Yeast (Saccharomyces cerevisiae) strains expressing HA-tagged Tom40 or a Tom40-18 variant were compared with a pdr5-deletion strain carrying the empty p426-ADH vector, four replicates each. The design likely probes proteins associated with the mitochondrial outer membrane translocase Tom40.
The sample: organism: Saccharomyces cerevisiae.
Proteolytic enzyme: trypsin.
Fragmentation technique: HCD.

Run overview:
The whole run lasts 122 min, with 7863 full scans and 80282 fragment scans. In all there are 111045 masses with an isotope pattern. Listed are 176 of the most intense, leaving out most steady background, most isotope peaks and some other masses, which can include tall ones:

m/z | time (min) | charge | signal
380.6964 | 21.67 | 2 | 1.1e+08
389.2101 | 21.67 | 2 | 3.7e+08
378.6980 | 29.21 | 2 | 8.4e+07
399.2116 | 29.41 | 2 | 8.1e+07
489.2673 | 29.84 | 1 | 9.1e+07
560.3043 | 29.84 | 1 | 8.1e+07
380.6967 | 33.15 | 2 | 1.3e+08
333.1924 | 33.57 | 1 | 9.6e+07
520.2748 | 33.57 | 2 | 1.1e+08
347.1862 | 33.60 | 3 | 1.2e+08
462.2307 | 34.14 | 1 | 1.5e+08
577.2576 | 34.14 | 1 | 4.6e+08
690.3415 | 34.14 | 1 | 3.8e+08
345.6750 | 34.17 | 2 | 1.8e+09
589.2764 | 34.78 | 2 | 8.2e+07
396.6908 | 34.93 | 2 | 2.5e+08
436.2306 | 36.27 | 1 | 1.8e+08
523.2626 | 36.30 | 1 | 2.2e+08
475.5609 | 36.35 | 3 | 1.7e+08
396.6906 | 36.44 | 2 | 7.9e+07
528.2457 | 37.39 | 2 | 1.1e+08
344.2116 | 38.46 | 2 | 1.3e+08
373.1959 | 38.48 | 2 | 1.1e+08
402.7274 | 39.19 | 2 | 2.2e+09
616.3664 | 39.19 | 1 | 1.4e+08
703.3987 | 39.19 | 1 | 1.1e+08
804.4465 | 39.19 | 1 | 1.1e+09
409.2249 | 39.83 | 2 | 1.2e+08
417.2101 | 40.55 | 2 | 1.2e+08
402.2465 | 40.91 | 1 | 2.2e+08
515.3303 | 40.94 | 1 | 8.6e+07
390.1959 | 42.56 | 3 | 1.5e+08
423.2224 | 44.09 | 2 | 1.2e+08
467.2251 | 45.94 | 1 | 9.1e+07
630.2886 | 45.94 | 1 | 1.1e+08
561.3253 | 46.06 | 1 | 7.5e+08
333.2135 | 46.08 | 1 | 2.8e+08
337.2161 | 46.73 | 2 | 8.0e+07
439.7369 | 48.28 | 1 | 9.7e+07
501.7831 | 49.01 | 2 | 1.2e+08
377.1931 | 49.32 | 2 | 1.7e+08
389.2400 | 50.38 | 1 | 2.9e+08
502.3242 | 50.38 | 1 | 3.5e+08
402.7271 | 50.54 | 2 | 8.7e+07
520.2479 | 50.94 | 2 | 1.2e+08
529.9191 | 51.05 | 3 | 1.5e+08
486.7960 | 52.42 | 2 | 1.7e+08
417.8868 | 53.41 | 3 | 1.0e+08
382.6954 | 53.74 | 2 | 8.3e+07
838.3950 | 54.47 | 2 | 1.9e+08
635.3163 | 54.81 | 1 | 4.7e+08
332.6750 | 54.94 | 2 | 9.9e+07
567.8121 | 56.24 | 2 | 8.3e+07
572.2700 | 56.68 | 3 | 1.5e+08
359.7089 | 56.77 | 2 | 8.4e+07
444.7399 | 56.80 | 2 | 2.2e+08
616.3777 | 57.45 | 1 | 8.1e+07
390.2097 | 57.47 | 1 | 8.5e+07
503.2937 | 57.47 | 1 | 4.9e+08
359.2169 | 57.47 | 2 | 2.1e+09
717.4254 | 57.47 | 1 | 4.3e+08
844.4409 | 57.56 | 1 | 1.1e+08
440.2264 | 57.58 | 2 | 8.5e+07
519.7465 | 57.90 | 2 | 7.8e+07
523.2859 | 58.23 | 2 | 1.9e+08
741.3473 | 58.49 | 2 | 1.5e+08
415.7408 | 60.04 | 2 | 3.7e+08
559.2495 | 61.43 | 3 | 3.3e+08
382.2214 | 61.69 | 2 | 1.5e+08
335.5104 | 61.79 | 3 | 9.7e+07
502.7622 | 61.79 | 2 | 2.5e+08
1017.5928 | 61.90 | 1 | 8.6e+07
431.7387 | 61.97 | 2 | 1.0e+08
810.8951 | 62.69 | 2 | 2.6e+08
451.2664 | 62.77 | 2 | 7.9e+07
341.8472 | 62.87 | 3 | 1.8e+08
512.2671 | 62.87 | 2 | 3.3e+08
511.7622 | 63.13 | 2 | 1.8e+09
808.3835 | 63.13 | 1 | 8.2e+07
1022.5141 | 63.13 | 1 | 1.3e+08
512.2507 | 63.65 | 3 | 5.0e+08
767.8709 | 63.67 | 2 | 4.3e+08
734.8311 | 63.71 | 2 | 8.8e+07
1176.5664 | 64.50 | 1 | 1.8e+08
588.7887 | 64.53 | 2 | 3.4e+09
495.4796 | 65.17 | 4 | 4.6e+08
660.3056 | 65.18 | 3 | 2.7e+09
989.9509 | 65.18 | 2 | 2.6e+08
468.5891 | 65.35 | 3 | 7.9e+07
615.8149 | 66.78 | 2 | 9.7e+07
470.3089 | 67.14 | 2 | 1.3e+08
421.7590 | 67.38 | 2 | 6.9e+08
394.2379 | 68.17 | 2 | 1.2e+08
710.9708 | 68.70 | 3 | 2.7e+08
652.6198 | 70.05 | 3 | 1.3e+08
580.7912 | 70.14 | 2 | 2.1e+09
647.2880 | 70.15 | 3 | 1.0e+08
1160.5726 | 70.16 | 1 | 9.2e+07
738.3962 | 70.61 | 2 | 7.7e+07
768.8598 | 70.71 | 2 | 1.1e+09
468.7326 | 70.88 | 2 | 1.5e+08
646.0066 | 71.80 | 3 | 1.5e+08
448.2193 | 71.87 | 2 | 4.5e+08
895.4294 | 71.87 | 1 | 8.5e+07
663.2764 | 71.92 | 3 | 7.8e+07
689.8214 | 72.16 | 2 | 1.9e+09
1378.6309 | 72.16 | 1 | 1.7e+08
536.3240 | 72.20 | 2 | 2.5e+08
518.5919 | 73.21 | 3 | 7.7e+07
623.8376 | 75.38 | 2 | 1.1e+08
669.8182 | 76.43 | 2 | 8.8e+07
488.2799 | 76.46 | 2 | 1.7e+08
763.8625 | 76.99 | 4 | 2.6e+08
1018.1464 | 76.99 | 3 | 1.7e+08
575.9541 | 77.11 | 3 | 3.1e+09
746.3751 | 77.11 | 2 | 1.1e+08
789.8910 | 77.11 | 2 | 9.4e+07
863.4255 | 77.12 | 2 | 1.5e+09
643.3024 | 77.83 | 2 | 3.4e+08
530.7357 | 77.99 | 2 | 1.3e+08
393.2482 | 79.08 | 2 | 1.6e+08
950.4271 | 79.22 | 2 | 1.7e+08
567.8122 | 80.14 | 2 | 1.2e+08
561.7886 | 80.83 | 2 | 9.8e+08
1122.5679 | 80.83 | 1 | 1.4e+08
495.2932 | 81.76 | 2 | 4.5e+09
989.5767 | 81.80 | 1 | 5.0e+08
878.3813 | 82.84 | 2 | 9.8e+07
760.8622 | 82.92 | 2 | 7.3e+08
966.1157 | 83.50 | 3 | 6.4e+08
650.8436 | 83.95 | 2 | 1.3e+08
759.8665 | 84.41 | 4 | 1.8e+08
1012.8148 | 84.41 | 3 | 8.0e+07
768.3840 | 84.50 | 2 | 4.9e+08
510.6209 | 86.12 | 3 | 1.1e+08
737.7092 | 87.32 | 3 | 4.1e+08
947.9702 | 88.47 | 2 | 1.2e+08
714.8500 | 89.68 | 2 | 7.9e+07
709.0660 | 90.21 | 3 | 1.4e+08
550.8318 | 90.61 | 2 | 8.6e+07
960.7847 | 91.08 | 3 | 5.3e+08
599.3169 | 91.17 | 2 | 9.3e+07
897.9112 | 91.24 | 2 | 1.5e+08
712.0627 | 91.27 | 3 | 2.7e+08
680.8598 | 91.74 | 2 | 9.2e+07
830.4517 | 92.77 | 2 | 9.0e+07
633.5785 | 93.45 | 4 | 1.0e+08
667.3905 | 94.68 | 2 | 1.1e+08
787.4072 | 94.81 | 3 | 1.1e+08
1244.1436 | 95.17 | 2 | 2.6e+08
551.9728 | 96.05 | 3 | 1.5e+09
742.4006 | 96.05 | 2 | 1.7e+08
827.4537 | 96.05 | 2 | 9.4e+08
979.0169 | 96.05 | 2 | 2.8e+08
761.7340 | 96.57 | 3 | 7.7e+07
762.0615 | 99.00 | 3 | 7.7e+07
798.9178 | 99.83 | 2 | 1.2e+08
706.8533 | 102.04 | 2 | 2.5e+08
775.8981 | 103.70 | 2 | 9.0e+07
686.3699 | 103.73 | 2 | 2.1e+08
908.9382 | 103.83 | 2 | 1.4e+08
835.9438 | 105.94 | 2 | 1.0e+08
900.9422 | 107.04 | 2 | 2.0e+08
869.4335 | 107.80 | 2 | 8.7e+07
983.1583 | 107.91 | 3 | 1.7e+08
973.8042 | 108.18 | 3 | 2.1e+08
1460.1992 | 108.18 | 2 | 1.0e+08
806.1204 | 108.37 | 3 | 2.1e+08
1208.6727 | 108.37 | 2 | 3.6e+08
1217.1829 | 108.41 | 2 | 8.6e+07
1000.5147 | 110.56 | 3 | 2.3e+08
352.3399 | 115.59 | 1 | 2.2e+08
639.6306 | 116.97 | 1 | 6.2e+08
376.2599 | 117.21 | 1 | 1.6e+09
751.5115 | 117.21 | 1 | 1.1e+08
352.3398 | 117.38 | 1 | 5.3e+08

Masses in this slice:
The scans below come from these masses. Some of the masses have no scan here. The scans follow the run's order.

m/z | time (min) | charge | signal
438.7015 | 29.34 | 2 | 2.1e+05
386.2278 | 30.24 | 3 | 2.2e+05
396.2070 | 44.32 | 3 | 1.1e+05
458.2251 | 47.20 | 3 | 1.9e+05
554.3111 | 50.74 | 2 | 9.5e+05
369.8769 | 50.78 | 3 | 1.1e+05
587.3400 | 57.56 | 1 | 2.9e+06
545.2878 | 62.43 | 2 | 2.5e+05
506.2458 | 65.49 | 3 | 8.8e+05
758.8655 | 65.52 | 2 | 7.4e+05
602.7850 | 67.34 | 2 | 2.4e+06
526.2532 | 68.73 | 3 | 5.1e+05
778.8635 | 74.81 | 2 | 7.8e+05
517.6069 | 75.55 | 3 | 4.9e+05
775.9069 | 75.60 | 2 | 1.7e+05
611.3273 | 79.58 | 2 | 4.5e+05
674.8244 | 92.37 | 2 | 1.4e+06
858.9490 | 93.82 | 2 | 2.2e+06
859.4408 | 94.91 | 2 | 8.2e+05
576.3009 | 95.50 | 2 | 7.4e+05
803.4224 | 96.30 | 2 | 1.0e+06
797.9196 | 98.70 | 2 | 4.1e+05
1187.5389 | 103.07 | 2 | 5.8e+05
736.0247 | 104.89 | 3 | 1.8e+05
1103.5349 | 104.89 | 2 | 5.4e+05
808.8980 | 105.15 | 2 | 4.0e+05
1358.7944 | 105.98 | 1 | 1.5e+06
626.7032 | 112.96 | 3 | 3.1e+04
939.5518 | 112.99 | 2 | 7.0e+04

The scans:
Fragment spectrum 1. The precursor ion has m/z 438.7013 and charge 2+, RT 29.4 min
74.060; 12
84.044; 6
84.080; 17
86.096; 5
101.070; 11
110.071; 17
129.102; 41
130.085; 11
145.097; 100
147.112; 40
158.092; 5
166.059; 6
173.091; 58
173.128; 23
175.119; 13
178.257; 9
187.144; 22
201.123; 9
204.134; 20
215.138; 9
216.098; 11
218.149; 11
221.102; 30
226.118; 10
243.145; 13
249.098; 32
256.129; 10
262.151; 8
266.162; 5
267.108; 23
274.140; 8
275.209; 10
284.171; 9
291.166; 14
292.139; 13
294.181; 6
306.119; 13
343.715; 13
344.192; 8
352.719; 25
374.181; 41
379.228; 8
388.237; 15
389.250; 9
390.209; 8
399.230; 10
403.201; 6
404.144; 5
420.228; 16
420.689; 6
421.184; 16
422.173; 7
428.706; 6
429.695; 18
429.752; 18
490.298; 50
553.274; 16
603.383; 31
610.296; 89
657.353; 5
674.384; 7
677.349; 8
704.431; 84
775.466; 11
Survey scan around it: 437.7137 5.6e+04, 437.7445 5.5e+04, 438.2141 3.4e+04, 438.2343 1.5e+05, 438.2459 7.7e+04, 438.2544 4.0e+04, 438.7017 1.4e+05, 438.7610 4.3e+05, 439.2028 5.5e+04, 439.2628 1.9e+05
Assignment: EHGYQSR, probability 99%
Ions assigned:
610.30: y(5)
374.18: y(6)²⁺
249.10: b(2)-H2O
267.11: b(2)
429.70: parent-H2O²⁺
110.07: Imm-H
553.27: y(4)
306.12: b(3)-H2O
175.12: y(1)
101.07: Imm-Q
262.15: y(2)
390.21: y(3)
84.04: Imm-E-H2O
158.09: y(1)-NH3
Probably mixed in: TATITNKK [z=2] - y(1) 147.11, b(2) 173.09, b(3) 274.14, y(2) 275.21, y(3) 389.25, y(4) 490.30, y(5) 603.38, y(6) 704.43, y(7) 775.47

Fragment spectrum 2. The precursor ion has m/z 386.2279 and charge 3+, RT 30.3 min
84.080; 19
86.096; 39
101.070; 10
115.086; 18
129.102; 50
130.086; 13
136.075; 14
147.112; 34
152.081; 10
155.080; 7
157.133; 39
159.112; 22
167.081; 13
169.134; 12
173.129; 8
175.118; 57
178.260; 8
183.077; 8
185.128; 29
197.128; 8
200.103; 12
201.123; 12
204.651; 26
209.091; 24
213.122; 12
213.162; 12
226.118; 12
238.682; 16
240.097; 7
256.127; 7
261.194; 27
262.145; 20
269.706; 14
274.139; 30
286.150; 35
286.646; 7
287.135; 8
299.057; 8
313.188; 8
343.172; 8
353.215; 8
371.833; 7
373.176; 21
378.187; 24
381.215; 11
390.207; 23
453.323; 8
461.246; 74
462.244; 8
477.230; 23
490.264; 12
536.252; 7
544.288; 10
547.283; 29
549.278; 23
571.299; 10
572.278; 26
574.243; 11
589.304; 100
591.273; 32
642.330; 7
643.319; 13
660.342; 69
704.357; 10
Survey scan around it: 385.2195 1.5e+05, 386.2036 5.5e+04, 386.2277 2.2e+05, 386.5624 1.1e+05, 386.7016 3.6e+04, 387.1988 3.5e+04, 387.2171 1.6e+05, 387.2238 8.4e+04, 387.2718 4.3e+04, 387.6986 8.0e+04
Assignment: KKPVLNSQDK, probability 99%
Ions assigned:
129.10: b(2)²⁺
86.10: Imm-L/I
147.11: y(1)
591.27: y(5)
477.23: y(4)
373.18: y(3)-NH3
262.15: y(2)
84.08: Imm-K-NH3
130.09: y(1)-NH3
574.24: y(5)-NH3
704.36: y(6)
101.07: Imm-Q
453.32: b(4)
287.14: y(5)-H2O²⁺

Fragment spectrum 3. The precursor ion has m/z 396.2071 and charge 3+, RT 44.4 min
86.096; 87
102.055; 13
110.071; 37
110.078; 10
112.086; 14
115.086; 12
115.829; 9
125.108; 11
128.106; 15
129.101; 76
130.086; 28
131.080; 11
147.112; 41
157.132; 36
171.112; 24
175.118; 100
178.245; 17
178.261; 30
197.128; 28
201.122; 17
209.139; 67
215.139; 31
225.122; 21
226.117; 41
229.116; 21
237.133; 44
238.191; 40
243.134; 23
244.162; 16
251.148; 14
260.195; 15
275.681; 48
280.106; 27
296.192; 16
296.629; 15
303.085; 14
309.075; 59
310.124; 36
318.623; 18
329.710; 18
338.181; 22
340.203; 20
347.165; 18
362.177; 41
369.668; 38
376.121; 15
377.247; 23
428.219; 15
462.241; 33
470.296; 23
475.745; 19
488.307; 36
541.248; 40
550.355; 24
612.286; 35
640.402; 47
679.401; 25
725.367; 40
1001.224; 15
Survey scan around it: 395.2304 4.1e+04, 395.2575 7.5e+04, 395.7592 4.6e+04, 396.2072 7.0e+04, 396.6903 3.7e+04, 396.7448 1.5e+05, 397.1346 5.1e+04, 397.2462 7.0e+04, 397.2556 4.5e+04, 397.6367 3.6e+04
Assignment: HVPQLAGHGDR, probability 99%
Ions assigned:
175.12: y(1)
86.10: Imm-L/I
209.14: a(2)
237.13: b(2)
725.37: y(7)
541.25: y(5)
110.07: Imm-H
612.29: y(6)
462.24: b(4)
475.75: y(9)²⁺
347.17: y(3)
112.09: Imm-R-NH3

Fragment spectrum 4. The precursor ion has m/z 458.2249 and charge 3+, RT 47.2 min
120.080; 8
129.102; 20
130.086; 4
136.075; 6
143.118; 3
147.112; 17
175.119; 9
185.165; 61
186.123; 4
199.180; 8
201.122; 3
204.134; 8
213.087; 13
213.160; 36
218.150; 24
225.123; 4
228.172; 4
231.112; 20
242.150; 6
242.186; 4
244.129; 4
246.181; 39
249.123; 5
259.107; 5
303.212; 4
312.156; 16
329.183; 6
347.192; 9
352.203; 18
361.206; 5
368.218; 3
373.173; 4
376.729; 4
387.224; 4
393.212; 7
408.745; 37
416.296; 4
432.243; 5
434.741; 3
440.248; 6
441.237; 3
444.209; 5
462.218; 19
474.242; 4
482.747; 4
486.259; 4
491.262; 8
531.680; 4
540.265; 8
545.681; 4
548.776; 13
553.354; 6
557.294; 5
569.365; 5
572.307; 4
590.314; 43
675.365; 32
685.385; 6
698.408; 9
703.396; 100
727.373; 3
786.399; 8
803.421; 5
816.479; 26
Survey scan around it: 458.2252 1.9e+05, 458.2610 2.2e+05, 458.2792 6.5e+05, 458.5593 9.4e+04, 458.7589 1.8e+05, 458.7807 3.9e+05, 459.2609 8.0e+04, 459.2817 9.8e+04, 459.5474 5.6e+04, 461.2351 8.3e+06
Assignment: EFDNDQAHIKR, probability 90%
Ions assigned:
548.78: y(9)²⁺
175.12: y(1)
120.08: Imm-F
491.26: y(8)²⁺
540.27: y(9)-NH3²⁺
553.35: y(4)
259.11: b(2)-H2O
249.12: a(2)
482.75: y(8)-NH3²⁺
376.73: y(6)²⁺
416.30: y(3)
303.21: y(2)
368.22: y(6)-NH3²⁺
Probably mixed in: VLIKDEAK [z=2] - y(1) 147.11, b(2) 213.16, y(2) 218.15, y(3) 347.19, y(4) 462.22, b(5) 569.37, y(5) 590.31, b(6) 698.41, y(6) 703.40, y(7) 816.48

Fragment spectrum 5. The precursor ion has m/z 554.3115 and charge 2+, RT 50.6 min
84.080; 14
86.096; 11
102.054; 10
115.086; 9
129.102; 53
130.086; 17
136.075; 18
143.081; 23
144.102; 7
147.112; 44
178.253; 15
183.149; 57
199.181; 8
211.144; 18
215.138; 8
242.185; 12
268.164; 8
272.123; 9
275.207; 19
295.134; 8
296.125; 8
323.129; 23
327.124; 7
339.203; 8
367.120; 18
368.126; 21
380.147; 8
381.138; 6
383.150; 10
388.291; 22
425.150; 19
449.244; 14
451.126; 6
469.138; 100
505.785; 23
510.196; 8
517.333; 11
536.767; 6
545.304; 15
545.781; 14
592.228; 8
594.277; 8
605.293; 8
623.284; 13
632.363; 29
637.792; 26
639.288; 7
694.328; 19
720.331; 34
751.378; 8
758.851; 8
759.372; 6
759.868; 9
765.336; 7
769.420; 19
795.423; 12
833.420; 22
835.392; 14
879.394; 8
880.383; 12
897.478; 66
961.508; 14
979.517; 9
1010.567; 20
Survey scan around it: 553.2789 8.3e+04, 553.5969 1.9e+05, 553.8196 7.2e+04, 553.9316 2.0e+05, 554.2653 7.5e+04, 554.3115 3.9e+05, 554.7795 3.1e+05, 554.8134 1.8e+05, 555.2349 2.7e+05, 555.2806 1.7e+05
Assignment: PLGAHEDIKK, probability 99%
Ions assigned:
897.48: y(8)
183.15: a(2)
129.10: y(1)-H2O
147.11: y(1)
720.33: b(7)
632.36: y(5)
505.79: y(9)²⁺
388.29: y(3)
833.42: b(8)
1010.57: y(9)
275.21: y(2)
769.42: y(6)
211.14: b(2)
130.09: y(1)-NH3
545.30: parent-H2O²⁺
961.51: b(9)
449.24: y(8)²⁺
84.08: Imm-K-NH3
242.19: internal IK
86.10: Imm-L/I
102.05: Imm-E
268.16: b(3)
339.20: b(4)

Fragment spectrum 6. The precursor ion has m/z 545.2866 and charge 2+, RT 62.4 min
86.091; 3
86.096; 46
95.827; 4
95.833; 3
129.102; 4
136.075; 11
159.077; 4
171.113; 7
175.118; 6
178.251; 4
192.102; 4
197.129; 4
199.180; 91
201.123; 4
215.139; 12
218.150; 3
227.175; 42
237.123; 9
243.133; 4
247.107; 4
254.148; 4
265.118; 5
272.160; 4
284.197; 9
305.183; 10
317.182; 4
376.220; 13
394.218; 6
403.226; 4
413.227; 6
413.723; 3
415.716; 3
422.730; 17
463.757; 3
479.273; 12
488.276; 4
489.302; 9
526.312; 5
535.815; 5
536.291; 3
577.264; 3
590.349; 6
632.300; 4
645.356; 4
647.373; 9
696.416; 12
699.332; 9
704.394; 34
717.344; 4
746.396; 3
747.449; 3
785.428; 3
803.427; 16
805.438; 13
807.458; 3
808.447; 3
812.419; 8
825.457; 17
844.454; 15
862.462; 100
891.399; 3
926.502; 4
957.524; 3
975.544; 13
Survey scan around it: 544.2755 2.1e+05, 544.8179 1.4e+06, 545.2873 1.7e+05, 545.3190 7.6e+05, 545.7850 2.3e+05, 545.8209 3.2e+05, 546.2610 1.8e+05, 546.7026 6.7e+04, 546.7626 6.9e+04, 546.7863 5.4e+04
Assignment: YTEGLLTHR, probability 99%
Ions assigned:
86.10: Imm-L/I
825.46: y(7)
696.42: y(6)
136.08: Imm-Y
284.20: internal GLL
237.12: a(2)
175.12: y(1)
413.23: y(3)
526.31: y(4)
265.12: b(2)
926.50: y(8)
247.11: b(2)-H2O
463.76: y(8)²⁺
807.46: y(7)-H2O
536.29: parent-H2O²⁺

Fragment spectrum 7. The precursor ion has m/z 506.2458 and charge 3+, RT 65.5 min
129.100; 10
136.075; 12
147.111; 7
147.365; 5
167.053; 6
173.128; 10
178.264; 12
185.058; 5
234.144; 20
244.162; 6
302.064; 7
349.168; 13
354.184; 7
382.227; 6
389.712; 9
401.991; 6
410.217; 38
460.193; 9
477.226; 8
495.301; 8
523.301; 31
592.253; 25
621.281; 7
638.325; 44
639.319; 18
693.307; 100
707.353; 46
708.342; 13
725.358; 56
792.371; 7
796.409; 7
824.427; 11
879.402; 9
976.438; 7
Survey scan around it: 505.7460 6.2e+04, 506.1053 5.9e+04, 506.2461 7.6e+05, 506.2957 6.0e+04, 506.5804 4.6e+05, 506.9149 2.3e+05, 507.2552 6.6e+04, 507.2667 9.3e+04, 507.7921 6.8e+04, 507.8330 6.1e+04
Assignment: RD[Dehydrated]GVLDSVTDQDSK, probability 85%; or something else, probability 15%
Ions assigned:
693.31: y(6)
725.36: b(7)
707.35: b(7)-H2O
638.33: b(6)
410.22: b(4)
523.30: b(5)
592.25: y(5)
234.14: y(2)
708.34: b(7)-NH3
349.17: y(3)
824.43: b(8)
129.10: y(1)-H2O
879.40: y(8)
477.23: y(4)
495.30: a(5)
354.18: b(7)-H2O²⁺
792.37: y(7)
976.44: y(9)-H2O
147.11: y(1)

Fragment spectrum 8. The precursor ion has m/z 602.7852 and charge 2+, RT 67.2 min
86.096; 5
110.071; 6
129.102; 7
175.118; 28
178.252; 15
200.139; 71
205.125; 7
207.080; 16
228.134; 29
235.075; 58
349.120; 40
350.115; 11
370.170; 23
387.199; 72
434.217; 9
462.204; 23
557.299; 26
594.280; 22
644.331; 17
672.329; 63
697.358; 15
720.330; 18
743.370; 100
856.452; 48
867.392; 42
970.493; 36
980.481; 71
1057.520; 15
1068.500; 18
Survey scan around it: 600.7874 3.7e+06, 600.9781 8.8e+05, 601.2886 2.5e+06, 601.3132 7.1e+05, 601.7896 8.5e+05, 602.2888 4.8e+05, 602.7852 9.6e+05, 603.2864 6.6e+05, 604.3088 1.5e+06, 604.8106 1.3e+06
Assignment: unknown

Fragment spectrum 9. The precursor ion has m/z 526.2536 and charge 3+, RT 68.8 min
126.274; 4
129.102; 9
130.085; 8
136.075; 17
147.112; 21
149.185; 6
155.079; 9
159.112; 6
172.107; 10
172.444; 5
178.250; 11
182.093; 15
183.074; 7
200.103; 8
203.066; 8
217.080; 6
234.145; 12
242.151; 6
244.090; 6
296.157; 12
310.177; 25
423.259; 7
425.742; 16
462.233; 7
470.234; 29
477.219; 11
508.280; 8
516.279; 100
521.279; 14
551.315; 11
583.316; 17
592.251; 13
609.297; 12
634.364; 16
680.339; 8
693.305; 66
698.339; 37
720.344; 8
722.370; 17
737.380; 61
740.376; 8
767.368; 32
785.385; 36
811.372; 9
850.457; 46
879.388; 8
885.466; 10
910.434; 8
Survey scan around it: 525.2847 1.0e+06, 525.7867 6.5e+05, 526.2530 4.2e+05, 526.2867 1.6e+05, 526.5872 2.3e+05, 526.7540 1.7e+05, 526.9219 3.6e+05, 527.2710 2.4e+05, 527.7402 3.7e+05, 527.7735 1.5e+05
Against scan 7, this peptide measures about 60.02 Da heavier. Shared peaks include that scan's y(1), y(2), y(4), y(5), y(6) and y(8). Shifted by that mass: that scan's b(4) to 470.23, b(5) to 583.32, b(6) to 698.34, b(7) to 785.39.
Assignment: [Acetyl]-RDGVLDSVTDQDSK, probability 70%; or something else, probability 30%
Ions assigned:
693.31: y(6)
698.34: b(6)
785.39: b(7)
767.37: b(7)-H2O
470.23: b(4)
147.11: y(1)
583.32: b(5)
592.25: y(5)
234.15: y(2)
477.22: y(4)
129.10: y(1)-H2O
130.09: y(1)-NH3
879.39: y(8)
680.34: b(6)-H2O

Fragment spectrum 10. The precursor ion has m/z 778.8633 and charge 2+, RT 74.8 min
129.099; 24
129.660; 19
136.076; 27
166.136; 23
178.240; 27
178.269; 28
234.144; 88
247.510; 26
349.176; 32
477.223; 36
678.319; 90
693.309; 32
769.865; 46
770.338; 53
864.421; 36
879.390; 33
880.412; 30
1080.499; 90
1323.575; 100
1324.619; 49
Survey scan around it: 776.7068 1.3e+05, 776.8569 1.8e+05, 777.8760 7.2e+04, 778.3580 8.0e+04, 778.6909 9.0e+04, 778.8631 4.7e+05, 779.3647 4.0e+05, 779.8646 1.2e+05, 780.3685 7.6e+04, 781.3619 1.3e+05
Assignment: RDGVLDSVTDQDSK and a sodium ion in place of a proton (+21.982 Da), position not fixed by the fragments, probability 40%; or something else, probability 60%
Ions assigned:
1323.58: b(12)
678.32: b(6)
1080.50: b(10)
234.14: y(2)
770.34: parent-NH3²⁺
769.87: parent-H2O²⁺
864.42: b(8)
477.22: y(4)
879.39: y(8)
693.31: y(6)
349.18: y(3)

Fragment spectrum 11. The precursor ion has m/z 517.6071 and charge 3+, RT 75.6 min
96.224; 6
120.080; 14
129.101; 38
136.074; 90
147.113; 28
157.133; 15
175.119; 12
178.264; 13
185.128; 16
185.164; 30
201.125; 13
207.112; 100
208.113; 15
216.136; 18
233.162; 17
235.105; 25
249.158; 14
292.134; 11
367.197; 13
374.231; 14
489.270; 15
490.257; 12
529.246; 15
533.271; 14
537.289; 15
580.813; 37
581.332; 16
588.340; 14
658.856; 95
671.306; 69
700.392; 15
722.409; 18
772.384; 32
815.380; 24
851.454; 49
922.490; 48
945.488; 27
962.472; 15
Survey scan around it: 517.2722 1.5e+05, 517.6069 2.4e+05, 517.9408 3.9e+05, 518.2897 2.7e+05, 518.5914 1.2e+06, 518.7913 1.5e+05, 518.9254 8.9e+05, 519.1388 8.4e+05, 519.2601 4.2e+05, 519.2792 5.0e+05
Assignment: AYGVSKEDLVDNLK, probability 99%
Ions assigned:
207.11: a(2)
658.86: y(12)²⁺
136.07: Imm-Y
129.10: y(1)-H2O
580.81: y(10)²⁺
147.11: y(1)
945.49: y(8)
235.11: b(2)
216.14: internal SK
537.29: y(9)²⁺
489.27: y(4)
588.34: y(5)
292.13: b(3)

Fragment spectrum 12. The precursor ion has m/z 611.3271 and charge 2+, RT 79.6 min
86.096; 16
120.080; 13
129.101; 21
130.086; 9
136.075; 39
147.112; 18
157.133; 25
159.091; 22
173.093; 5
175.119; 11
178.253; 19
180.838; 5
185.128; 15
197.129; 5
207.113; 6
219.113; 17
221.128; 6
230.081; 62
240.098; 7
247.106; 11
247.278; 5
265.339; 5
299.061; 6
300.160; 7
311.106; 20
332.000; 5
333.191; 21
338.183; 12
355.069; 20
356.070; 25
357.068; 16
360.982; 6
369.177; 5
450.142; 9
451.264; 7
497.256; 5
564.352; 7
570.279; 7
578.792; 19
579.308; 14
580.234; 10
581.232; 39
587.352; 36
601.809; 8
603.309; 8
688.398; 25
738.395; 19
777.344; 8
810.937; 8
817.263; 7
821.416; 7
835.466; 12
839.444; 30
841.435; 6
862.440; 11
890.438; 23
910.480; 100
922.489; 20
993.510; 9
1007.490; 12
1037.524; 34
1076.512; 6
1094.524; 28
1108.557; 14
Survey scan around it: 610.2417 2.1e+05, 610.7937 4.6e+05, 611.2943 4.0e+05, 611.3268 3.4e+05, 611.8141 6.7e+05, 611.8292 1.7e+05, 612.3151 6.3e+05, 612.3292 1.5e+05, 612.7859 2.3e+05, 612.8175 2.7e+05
Assignment: LADSFTPTLTR, probability 99%
Ions assigned:
587.35: y(5)
1037.52: y(9)
157.13: a(2)
688.40: y(6)
922.49: y(8)
86.10: Imm-L/I
185.13: b(2)
1108.56: y(10)
120.08: Imm-F
835.47: y(7)
175.12: y(1)
369.18: b(4)-H2O

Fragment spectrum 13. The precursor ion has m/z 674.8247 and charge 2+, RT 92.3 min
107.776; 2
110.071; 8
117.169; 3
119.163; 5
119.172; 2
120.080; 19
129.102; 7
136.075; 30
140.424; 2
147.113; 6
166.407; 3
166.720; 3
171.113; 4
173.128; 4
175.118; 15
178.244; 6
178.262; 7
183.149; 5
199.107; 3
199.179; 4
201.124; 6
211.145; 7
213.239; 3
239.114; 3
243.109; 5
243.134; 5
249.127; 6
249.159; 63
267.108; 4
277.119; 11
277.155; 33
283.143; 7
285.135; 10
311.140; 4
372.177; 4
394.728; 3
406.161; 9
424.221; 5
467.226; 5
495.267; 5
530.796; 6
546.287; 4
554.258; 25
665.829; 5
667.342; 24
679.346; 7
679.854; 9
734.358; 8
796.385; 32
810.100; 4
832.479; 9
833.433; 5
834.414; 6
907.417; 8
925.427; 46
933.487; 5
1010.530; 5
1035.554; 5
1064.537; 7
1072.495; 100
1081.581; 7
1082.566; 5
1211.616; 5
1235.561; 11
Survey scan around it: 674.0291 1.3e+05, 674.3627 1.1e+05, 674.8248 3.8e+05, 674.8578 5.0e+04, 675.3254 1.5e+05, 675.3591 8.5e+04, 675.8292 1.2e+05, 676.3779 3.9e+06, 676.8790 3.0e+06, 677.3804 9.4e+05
Assignment: LYFEELSYER, probability 99%
Ions assigned:
1072.50: y(8)
249.16: a(2)
925.43: y(7)
277.16: b(2)
796.39: y(6)
136.08: Imm-Y
554.26: y(4)
667.34: y(5)
120.08: Imm-F
175.12: y(1)
1235.56: y(9)
277.12: internal FE
406.16: internal FEE
907.42: y(7)-H2O
283.14: internal YF-CO
201.12: internal LS
243.13: internal EL
467.23: y(3)
424.22: b(3)
173.13: internal LS-CO
311.14: internal YF
372.18: internal EEL

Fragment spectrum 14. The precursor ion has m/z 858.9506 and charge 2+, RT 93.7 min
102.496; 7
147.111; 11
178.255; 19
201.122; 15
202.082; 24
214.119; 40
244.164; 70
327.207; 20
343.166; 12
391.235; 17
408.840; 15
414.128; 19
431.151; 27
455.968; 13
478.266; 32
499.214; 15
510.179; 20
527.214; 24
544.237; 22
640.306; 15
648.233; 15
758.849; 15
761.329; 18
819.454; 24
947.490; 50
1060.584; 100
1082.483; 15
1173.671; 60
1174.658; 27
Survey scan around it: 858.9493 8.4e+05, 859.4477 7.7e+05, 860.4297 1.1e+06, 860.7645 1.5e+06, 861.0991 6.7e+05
Assignment: SNNDLLLQNNISFPK, probability 99%
Ions assigned:
1060.58: y(9)
244.16: y(2)
1173.67: y(10)
947.49: y(8)
478.27: y(4)
431.15: b(4)
202.08: b(2)
527.21: b(5)-NH3
544.24: b(5)
414.13: b(4)-NH3
391.24: y(3)
201.12: internal IS
640.31: b(6)-NH3
147.11: y(1)

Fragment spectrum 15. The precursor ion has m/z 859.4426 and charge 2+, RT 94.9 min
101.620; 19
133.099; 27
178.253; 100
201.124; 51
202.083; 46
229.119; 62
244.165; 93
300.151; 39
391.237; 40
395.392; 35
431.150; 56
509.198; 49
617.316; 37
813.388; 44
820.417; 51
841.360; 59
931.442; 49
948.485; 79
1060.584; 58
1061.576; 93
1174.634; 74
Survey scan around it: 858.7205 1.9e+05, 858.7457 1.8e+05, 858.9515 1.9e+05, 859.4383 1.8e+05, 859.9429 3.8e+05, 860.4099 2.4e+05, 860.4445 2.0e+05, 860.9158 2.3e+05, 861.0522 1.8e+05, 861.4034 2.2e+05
Relative to scan 14, the neutral mass is about 0.98 Da heavier. Recurring here: scan 14's b(2), b(4), y(2) and y(3). Moved by the same mass: that scan's y(8) to 948.49, y(9) to 1061.58, y(10) to 1174.63.
Assignment: SNNDLLLQNN[Deamidated]ISFPK, probability 60%; or SNNDLLLQN[Deamidated]NISFPK, probability 35%
Ions assigned (top candidate):
1061.58: y(9)
244.17: y(2)
948.49: y(8)
1174.63: y(10)
229.12: internal DL
431.15: b(4)
820.42: y(7)
201.12: internal IS
931.44: y(8)-NH3
202.08: b(2)
391.24: y(3)

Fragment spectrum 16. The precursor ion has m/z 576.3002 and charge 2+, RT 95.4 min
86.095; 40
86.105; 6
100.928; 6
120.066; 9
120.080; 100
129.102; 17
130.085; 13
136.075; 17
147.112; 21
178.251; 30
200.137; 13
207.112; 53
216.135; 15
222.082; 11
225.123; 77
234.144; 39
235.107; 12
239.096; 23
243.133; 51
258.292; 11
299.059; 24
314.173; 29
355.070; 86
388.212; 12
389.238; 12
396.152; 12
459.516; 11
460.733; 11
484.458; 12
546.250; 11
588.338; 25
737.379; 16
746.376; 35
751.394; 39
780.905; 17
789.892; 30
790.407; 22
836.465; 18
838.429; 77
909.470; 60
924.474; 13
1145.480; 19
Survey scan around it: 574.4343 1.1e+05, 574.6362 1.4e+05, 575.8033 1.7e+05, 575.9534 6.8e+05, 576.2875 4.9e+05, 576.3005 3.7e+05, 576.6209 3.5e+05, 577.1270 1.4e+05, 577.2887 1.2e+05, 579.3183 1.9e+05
Assignment: [Acetyl]-SIASYAQELK, probability 99%
Ions assigned:
838.43: y(7)
225.12: b(2)-H2O
909.47: y(8)
207.11: internal YA-CO
243.13: b(2)
86.10: Imm-L/I
751.39: y(6)
314.17: b(3)
588.34: y(5)
147.11: y(1)
129.10: y(1)-H2O
136.08: Imm-Y
130.09: y(1)-NH3
389.24: y(3)
235.11: internal YA
546.25: b(5)-H2O

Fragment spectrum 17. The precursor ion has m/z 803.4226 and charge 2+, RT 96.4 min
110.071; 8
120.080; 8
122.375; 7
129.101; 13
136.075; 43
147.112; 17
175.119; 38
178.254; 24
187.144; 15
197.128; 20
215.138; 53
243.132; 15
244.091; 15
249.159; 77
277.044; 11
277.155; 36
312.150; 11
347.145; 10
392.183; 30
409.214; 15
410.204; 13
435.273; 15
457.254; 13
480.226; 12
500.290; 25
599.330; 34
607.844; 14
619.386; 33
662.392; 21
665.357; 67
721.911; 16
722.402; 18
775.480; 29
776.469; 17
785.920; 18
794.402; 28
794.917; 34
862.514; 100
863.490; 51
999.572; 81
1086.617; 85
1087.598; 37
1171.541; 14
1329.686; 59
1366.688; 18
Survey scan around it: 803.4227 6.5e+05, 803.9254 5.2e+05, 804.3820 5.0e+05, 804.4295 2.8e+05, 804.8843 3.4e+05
Assignment: YIDQSHSLNLFLR, probability 99%
Ions assigned:
862.51: y(7)
1086.62: y(9)
999.57: y(8)
249.16: a(2)
665.36: y(11)²⁺
1329.69: y(11)
136.08: Imm-Y
175.12: y(1)
277.16: b(2)
794.92: parent-NH3²⁺
599.33: y(10)-NH3²⁺
392.18: b(3)
775.48: y(6)
500.29: y(8)²⁺
662.39: y(5)
435.27: y(3)
244.09: internal DQ
607.84: y(10)²⁺
120.08: Imm-F
110.07: Imm-H

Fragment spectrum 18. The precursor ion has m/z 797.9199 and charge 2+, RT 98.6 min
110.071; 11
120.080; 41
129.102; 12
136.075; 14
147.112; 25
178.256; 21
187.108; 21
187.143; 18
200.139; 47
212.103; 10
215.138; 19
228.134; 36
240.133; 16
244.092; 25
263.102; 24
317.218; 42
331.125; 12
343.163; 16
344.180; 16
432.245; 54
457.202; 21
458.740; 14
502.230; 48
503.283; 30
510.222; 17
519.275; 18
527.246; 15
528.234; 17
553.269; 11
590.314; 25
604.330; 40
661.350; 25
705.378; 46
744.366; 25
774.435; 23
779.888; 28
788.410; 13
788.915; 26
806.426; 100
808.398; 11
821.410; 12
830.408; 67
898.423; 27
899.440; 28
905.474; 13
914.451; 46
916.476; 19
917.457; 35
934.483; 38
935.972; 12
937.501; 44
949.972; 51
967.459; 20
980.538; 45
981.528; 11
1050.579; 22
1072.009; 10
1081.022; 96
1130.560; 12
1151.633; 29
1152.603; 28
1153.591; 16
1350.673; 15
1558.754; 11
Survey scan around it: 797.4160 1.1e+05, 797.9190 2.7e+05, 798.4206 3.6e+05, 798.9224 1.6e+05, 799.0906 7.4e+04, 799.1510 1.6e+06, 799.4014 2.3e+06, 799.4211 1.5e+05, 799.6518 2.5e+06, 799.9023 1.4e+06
Assignment: QDSLTLYLAAGSLDK, probability 98%
Ions assigned:
937.50: y(9)
934.48: b(8)
917.46: b(8)-NH3
1151.63: y(11)
788.92: parent-H2O²⁺
661.35: y(7)
590.31: y(6)
244.09: b(2)
147.11: y(1)
774.44: y(8)
1050.58: y(10)
916.48: b(8)-H2O
519.28: y(5)
528.23: b(5)-NH3
527.25: b(5)-H2O
136.08: Imm-Y
331.13: b(3)
821.41: b(7)
129.10: y(1)-H2O

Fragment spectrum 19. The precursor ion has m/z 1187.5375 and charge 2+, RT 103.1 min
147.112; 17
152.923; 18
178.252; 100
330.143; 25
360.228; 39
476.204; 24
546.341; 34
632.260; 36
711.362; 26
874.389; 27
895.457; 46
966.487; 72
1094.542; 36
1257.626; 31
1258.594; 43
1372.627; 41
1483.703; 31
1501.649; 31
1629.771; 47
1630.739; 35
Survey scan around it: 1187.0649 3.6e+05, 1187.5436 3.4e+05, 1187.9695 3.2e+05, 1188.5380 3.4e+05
Assignment: PTMC[+71.0371]QLEQDYQASDFSVNVK, probability 90%
Ions assigned:
966.49: y(9)
1629.77: y(14)
895.46: y(8)
1372.63: y(12)
360.23: y(3)
632.26: b(5)
1094.54: y(10)
1483.70: y(13)-NH3
1257.63: y(11)
874.39: b(7)
330.14: b(3)
147.11: y(1)

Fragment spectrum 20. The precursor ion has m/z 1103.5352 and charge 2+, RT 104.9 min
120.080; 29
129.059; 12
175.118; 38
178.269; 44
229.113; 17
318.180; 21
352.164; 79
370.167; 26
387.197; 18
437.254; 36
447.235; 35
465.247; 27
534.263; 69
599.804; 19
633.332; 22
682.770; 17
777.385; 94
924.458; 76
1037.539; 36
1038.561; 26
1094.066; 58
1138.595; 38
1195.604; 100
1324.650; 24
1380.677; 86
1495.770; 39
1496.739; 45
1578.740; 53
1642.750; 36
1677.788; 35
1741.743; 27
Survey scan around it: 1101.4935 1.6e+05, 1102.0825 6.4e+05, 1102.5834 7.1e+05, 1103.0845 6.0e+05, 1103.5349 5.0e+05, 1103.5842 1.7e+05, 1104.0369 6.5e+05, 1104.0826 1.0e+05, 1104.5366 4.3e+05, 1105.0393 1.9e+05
Assignment: FGFIVM[Oxidation]DGQGTLFGSVSGNTR, probability 99%
Ions assigned:
1195.60: y(12)
777.39: y(8)
1380.68: y(14)
352.16: b(3)
924.46: y(9)
534.26: y(5)
175.12: y(1)
1138.60: y(11)
437.25: a(4)
1037.54: y(10)
1642.75: y(16)
447.24: y(4)
120.08: Imm-F
465.25: b(4)
633.33: y(6)
318.18: internal GFI

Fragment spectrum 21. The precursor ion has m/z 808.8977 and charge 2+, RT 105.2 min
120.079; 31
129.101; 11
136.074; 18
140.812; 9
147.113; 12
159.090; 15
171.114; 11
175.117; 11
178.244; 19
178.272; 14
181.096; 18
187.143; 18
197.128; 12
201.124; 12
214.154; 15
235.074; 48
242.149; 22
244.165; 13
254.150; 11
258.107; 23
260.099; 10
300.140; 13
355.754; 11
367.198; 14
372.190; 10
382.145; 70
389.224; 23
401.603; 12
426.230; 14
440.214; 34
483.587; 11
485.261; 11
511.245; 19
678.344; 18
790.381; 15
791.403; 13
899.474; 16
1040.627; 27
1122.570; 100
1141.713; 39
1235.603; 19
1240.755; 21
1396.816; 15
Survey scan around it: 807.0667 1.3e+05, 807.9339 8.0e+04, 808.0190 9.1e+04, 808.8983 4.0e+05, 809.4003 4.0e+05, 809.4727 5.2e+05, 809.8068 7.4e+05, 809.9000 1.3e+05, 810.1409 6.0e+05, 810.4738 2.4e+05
Assignment: M[Oxidation]SFLPSFILSDESK, probability 90%
Ions assigned:
1122.57: y(10)
382.15: b(3)
235.07: b(2)
120.08: Imm-F
678.34: y(6)
791.40: y(7)
147.11: y(1)
129.10: y(1)-H2O

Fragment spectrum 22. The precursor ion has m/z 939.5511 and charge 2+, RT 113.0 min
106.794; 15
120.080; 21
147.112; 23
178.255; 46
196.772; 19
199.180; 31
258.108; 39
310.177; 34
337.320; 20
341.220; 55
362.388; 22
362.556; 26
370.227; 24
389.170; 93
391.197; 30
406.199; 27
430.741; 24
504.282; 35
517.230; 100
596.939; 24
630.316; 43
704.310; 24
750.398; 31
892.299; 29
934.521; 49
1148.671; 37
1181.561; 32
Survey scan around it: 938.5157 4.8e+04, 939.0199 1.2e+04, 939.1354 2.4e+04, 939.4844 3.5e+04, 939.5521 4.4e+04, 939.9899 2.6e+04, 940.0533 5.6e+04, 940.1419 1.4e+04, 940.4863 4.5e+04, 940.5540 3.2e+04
Assignment: IINYLLTLAITTVTNSK, probability 90%
Ions assigned:
341.22: b(3)
934.52: y(9)
1148.67: y(11)
504.28: b(4)
750.40: y(7)
199.18: a(2)
391.20: internal INY
147.11: y(1)

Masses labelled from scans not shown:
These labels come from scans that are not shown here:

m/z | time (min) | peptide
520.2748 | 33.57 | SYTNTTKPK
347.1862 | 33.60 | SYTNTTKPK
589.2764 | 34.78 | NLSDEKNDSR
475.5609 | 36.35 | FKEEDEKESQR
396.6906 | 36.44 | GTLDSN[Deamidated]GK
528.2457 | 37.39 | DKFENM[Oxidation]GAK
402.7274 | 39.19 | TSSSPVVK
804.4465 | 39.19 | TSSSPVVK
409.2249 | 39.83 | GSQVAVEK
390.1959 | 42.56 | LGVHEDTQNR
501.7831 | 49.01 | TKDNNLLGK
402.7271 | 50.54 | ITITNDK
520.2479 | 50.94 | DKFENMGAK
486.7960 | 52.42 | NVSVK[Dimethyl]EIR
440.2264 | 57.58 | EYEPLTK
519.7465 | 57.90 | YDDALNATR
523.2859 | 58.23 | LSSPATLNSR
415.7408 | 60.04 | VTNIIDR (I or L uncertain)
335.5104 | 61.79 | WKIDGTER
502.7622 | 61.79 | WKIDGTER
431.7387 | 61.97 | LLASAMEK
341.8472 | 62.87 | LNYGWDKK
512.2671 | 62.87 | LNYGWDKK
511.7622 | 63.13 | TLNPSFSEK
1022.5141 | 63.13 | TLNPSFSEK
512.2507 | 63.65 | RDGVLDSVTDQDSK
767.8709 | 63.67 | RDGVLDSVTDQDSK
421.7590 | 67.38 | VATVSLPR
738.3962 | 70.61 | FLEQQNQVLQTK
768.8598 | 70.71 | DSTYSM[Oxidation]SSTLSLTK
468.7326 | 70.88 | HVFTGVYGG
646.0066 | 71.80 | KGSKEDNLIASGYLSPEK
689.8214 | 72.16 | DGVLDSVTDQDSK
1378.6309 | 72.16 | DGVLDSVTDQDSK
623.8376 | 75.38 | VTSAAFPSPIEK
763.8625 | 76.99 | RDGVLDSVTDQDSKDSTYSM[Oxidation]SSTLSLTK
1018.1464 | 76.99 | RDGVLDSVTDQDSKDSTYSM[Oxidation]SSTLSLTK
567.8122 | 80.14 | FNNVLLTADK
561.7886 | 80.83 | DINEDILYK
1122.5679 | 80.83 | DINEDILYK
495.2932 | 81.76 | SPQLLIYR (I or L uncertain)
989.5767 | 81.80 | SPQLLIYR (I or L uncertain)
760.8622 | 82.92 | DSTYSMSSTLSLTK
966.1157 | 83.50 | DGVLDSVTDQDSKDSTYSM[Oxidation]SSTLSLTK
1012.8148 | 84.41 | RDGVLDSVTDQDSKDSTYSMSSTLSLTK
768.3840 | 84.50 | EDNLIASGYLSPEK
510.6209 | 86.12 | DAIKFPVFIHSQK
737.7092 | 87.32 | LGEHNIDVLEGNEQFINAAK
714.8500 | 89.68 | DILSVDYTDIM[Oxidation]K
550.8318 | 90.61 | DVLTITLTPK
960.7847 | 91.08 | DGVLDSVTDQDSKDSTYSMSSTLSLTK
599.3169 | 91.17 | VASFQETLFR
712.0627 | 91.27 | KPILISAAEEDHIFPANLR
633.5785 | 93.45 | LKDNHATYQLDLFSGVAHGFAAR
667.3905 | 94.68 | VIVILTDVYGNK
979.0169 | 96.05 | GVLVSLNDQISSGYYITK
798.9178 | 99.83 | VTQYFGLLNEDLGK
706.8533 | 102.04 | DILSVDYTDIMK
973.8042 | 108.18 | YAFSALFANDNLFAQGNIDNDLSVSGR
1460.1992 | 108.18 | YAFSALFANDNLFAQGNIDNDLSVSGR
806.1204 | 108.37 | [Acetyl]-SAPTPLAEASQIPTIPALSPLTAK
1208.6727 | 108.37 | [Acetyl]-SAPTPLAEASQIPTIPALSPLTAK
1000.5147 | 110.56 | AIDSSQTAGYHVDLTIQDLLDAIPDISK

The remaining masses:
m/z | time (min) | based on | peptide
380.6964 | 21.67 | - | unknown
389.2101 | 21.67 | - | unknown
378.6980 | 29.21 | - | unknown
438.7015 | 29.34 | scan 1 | EHGYQSR
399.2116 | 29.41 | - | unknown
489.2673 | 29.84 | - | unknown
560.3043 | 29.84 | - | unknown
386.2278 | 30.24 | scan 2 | KKPVLNSQDK
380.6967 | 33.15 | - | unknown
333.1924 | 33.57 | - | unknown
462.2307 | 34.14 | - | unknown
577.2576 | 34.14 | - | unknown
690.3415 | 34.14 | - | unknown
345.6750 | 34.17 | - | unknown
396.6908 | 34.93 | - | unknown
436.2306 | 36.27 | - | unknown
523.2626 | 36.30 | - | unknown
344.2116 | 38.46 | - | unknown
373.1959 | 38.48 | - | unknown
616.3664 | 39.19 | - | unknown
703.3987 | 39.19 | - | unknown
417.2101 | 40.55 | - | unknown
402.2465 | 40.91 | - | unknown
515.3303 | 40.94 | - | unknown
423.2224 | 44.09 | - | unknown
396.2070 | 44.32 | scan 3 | HVPQLAGHGDR
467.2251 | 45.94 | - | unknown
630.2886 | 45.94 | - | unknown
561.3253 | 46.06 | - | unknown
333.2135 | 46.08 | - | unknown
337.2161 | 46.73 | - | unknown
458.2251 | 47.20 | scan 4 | EFDNDQAHIKR
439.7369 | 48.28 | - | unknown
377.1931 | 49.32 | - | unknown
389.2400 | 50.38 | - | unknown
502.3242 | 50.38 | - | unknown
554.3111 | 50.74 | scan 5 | PLGAHEDIKK
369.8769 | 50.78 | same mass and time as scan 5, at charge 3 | PLGAHEDIKK
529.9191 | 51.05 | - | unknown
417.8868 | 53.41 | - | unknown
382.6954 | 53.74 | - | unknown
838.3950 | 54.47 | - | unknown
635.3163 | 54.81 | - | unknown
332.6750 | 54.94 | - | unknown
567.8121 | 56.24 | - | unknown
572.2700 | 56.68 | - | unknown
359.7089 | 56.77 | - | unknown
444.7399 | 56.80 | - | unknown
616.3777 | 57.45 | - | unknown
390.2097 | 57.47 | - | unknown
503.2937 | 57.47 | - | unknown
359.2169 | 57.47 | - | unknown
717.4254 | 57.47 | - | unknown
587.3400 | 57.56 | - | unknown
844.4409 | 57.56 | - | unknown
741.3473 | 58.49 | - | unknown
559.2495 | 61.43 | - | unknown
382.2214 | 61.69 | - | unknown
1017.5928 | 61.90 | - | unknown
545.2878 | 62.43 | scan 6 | YTEGLLTHR
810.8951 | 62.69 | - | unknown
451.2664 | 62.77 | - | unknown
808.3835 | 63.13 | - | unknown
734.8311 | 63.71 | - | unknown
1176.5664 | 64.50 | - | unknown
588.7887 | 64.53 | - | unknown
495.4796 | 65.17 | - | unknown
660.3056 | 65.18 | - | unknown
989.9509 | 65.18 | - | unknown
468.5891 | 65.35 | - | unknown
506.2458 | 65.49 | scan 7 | RD[Dehydrated]GVLDSVTDQDSK
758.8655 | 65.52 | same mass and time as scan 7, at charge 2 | RD[Dehydrated]GVLDSVTDQDSK
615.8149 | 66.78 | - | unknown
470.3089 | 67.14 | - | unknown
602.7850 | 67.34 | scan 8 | unknown
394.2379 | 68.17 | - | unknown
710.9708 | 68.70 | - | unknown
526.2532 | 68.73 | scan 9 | [Acetyl]-RDGVLDSVTDQDSK (uncertain)
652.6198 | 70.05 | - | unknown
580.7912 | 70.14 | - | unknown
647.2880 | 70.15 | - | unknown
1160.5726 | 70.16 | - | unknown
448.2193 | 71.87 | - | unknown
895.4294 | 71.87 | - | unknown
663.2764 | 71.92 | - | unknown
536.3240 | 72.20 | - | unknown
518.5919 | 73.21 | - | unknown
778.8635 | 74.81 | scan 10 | RDGVLDSVTDQDSK plus a sodium ion in place of a proton (+21.982 Da), site not determined (only a guess)
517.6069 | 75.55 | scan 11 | AYGVSKEDLVDNLK
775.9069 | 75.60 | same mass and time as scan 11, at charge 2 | AYGVSKEDLVDNLK
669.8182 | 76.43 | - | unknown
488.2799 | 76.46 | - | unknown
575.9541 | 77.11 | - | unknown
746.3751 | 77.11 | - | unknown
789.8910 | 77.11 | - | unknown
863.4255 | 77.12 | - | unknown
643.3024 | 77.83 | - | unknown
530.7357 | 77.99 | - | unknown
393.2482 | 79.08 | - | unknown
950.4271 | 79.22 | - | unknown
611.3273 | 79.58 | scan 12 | LADSFTPTLTR
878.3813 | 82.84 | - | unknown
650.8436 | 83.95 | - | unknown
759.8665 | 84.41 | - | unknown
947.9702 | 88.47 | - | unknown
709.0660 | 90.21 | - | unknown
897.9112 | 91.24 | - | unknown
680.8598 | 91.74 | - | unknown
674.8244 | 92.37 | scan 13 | LYFEELSYER
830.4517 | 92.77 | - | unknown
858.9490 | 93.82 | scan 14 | SNNDLLLQNNISFPK
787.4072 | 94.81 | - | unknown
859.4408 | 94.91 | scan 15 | SNNDLLLQNN[Deamidated]ISFPK (site uncertain)
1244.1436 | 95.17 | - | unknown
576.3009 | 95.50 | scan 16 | [Acetyl]-SIASYAQELK
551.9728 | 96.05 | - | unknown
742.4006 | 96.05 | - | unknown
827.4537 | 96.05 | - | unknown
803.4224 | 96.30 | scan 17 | YIDQSHSLNLFLR
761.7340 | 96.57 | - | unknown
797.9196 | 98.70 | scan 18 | QDSLTLYLAAGSLDK
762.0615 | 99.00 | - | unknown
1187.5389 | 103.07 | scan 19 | PTMC[+71.0371]QLEQDYQASDFSVNVK
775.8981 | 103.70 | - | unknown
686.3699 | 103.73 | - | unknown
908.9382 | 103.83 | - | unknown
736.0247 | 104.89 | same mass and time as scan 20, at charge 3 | FGFIVM[Oxidation]DGQGTLFGSVSGNTR
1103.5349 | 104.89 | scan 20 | FGFIVM[Oxidation]DGQGTLFGSVSGNTR
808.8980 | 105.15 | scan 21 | M[Oxidation]SFLPSFILSDESK
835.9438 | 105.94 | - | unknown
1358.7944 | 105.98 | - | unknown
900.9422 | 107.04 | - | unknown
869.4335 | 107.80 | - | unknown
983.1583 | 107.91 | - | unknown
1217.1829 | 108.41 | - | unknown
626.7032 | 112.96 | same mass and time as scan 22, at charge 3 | IINYLLTLAITTVTNSK
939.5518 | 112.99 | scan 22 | IINYLLTLAITTVTNSK
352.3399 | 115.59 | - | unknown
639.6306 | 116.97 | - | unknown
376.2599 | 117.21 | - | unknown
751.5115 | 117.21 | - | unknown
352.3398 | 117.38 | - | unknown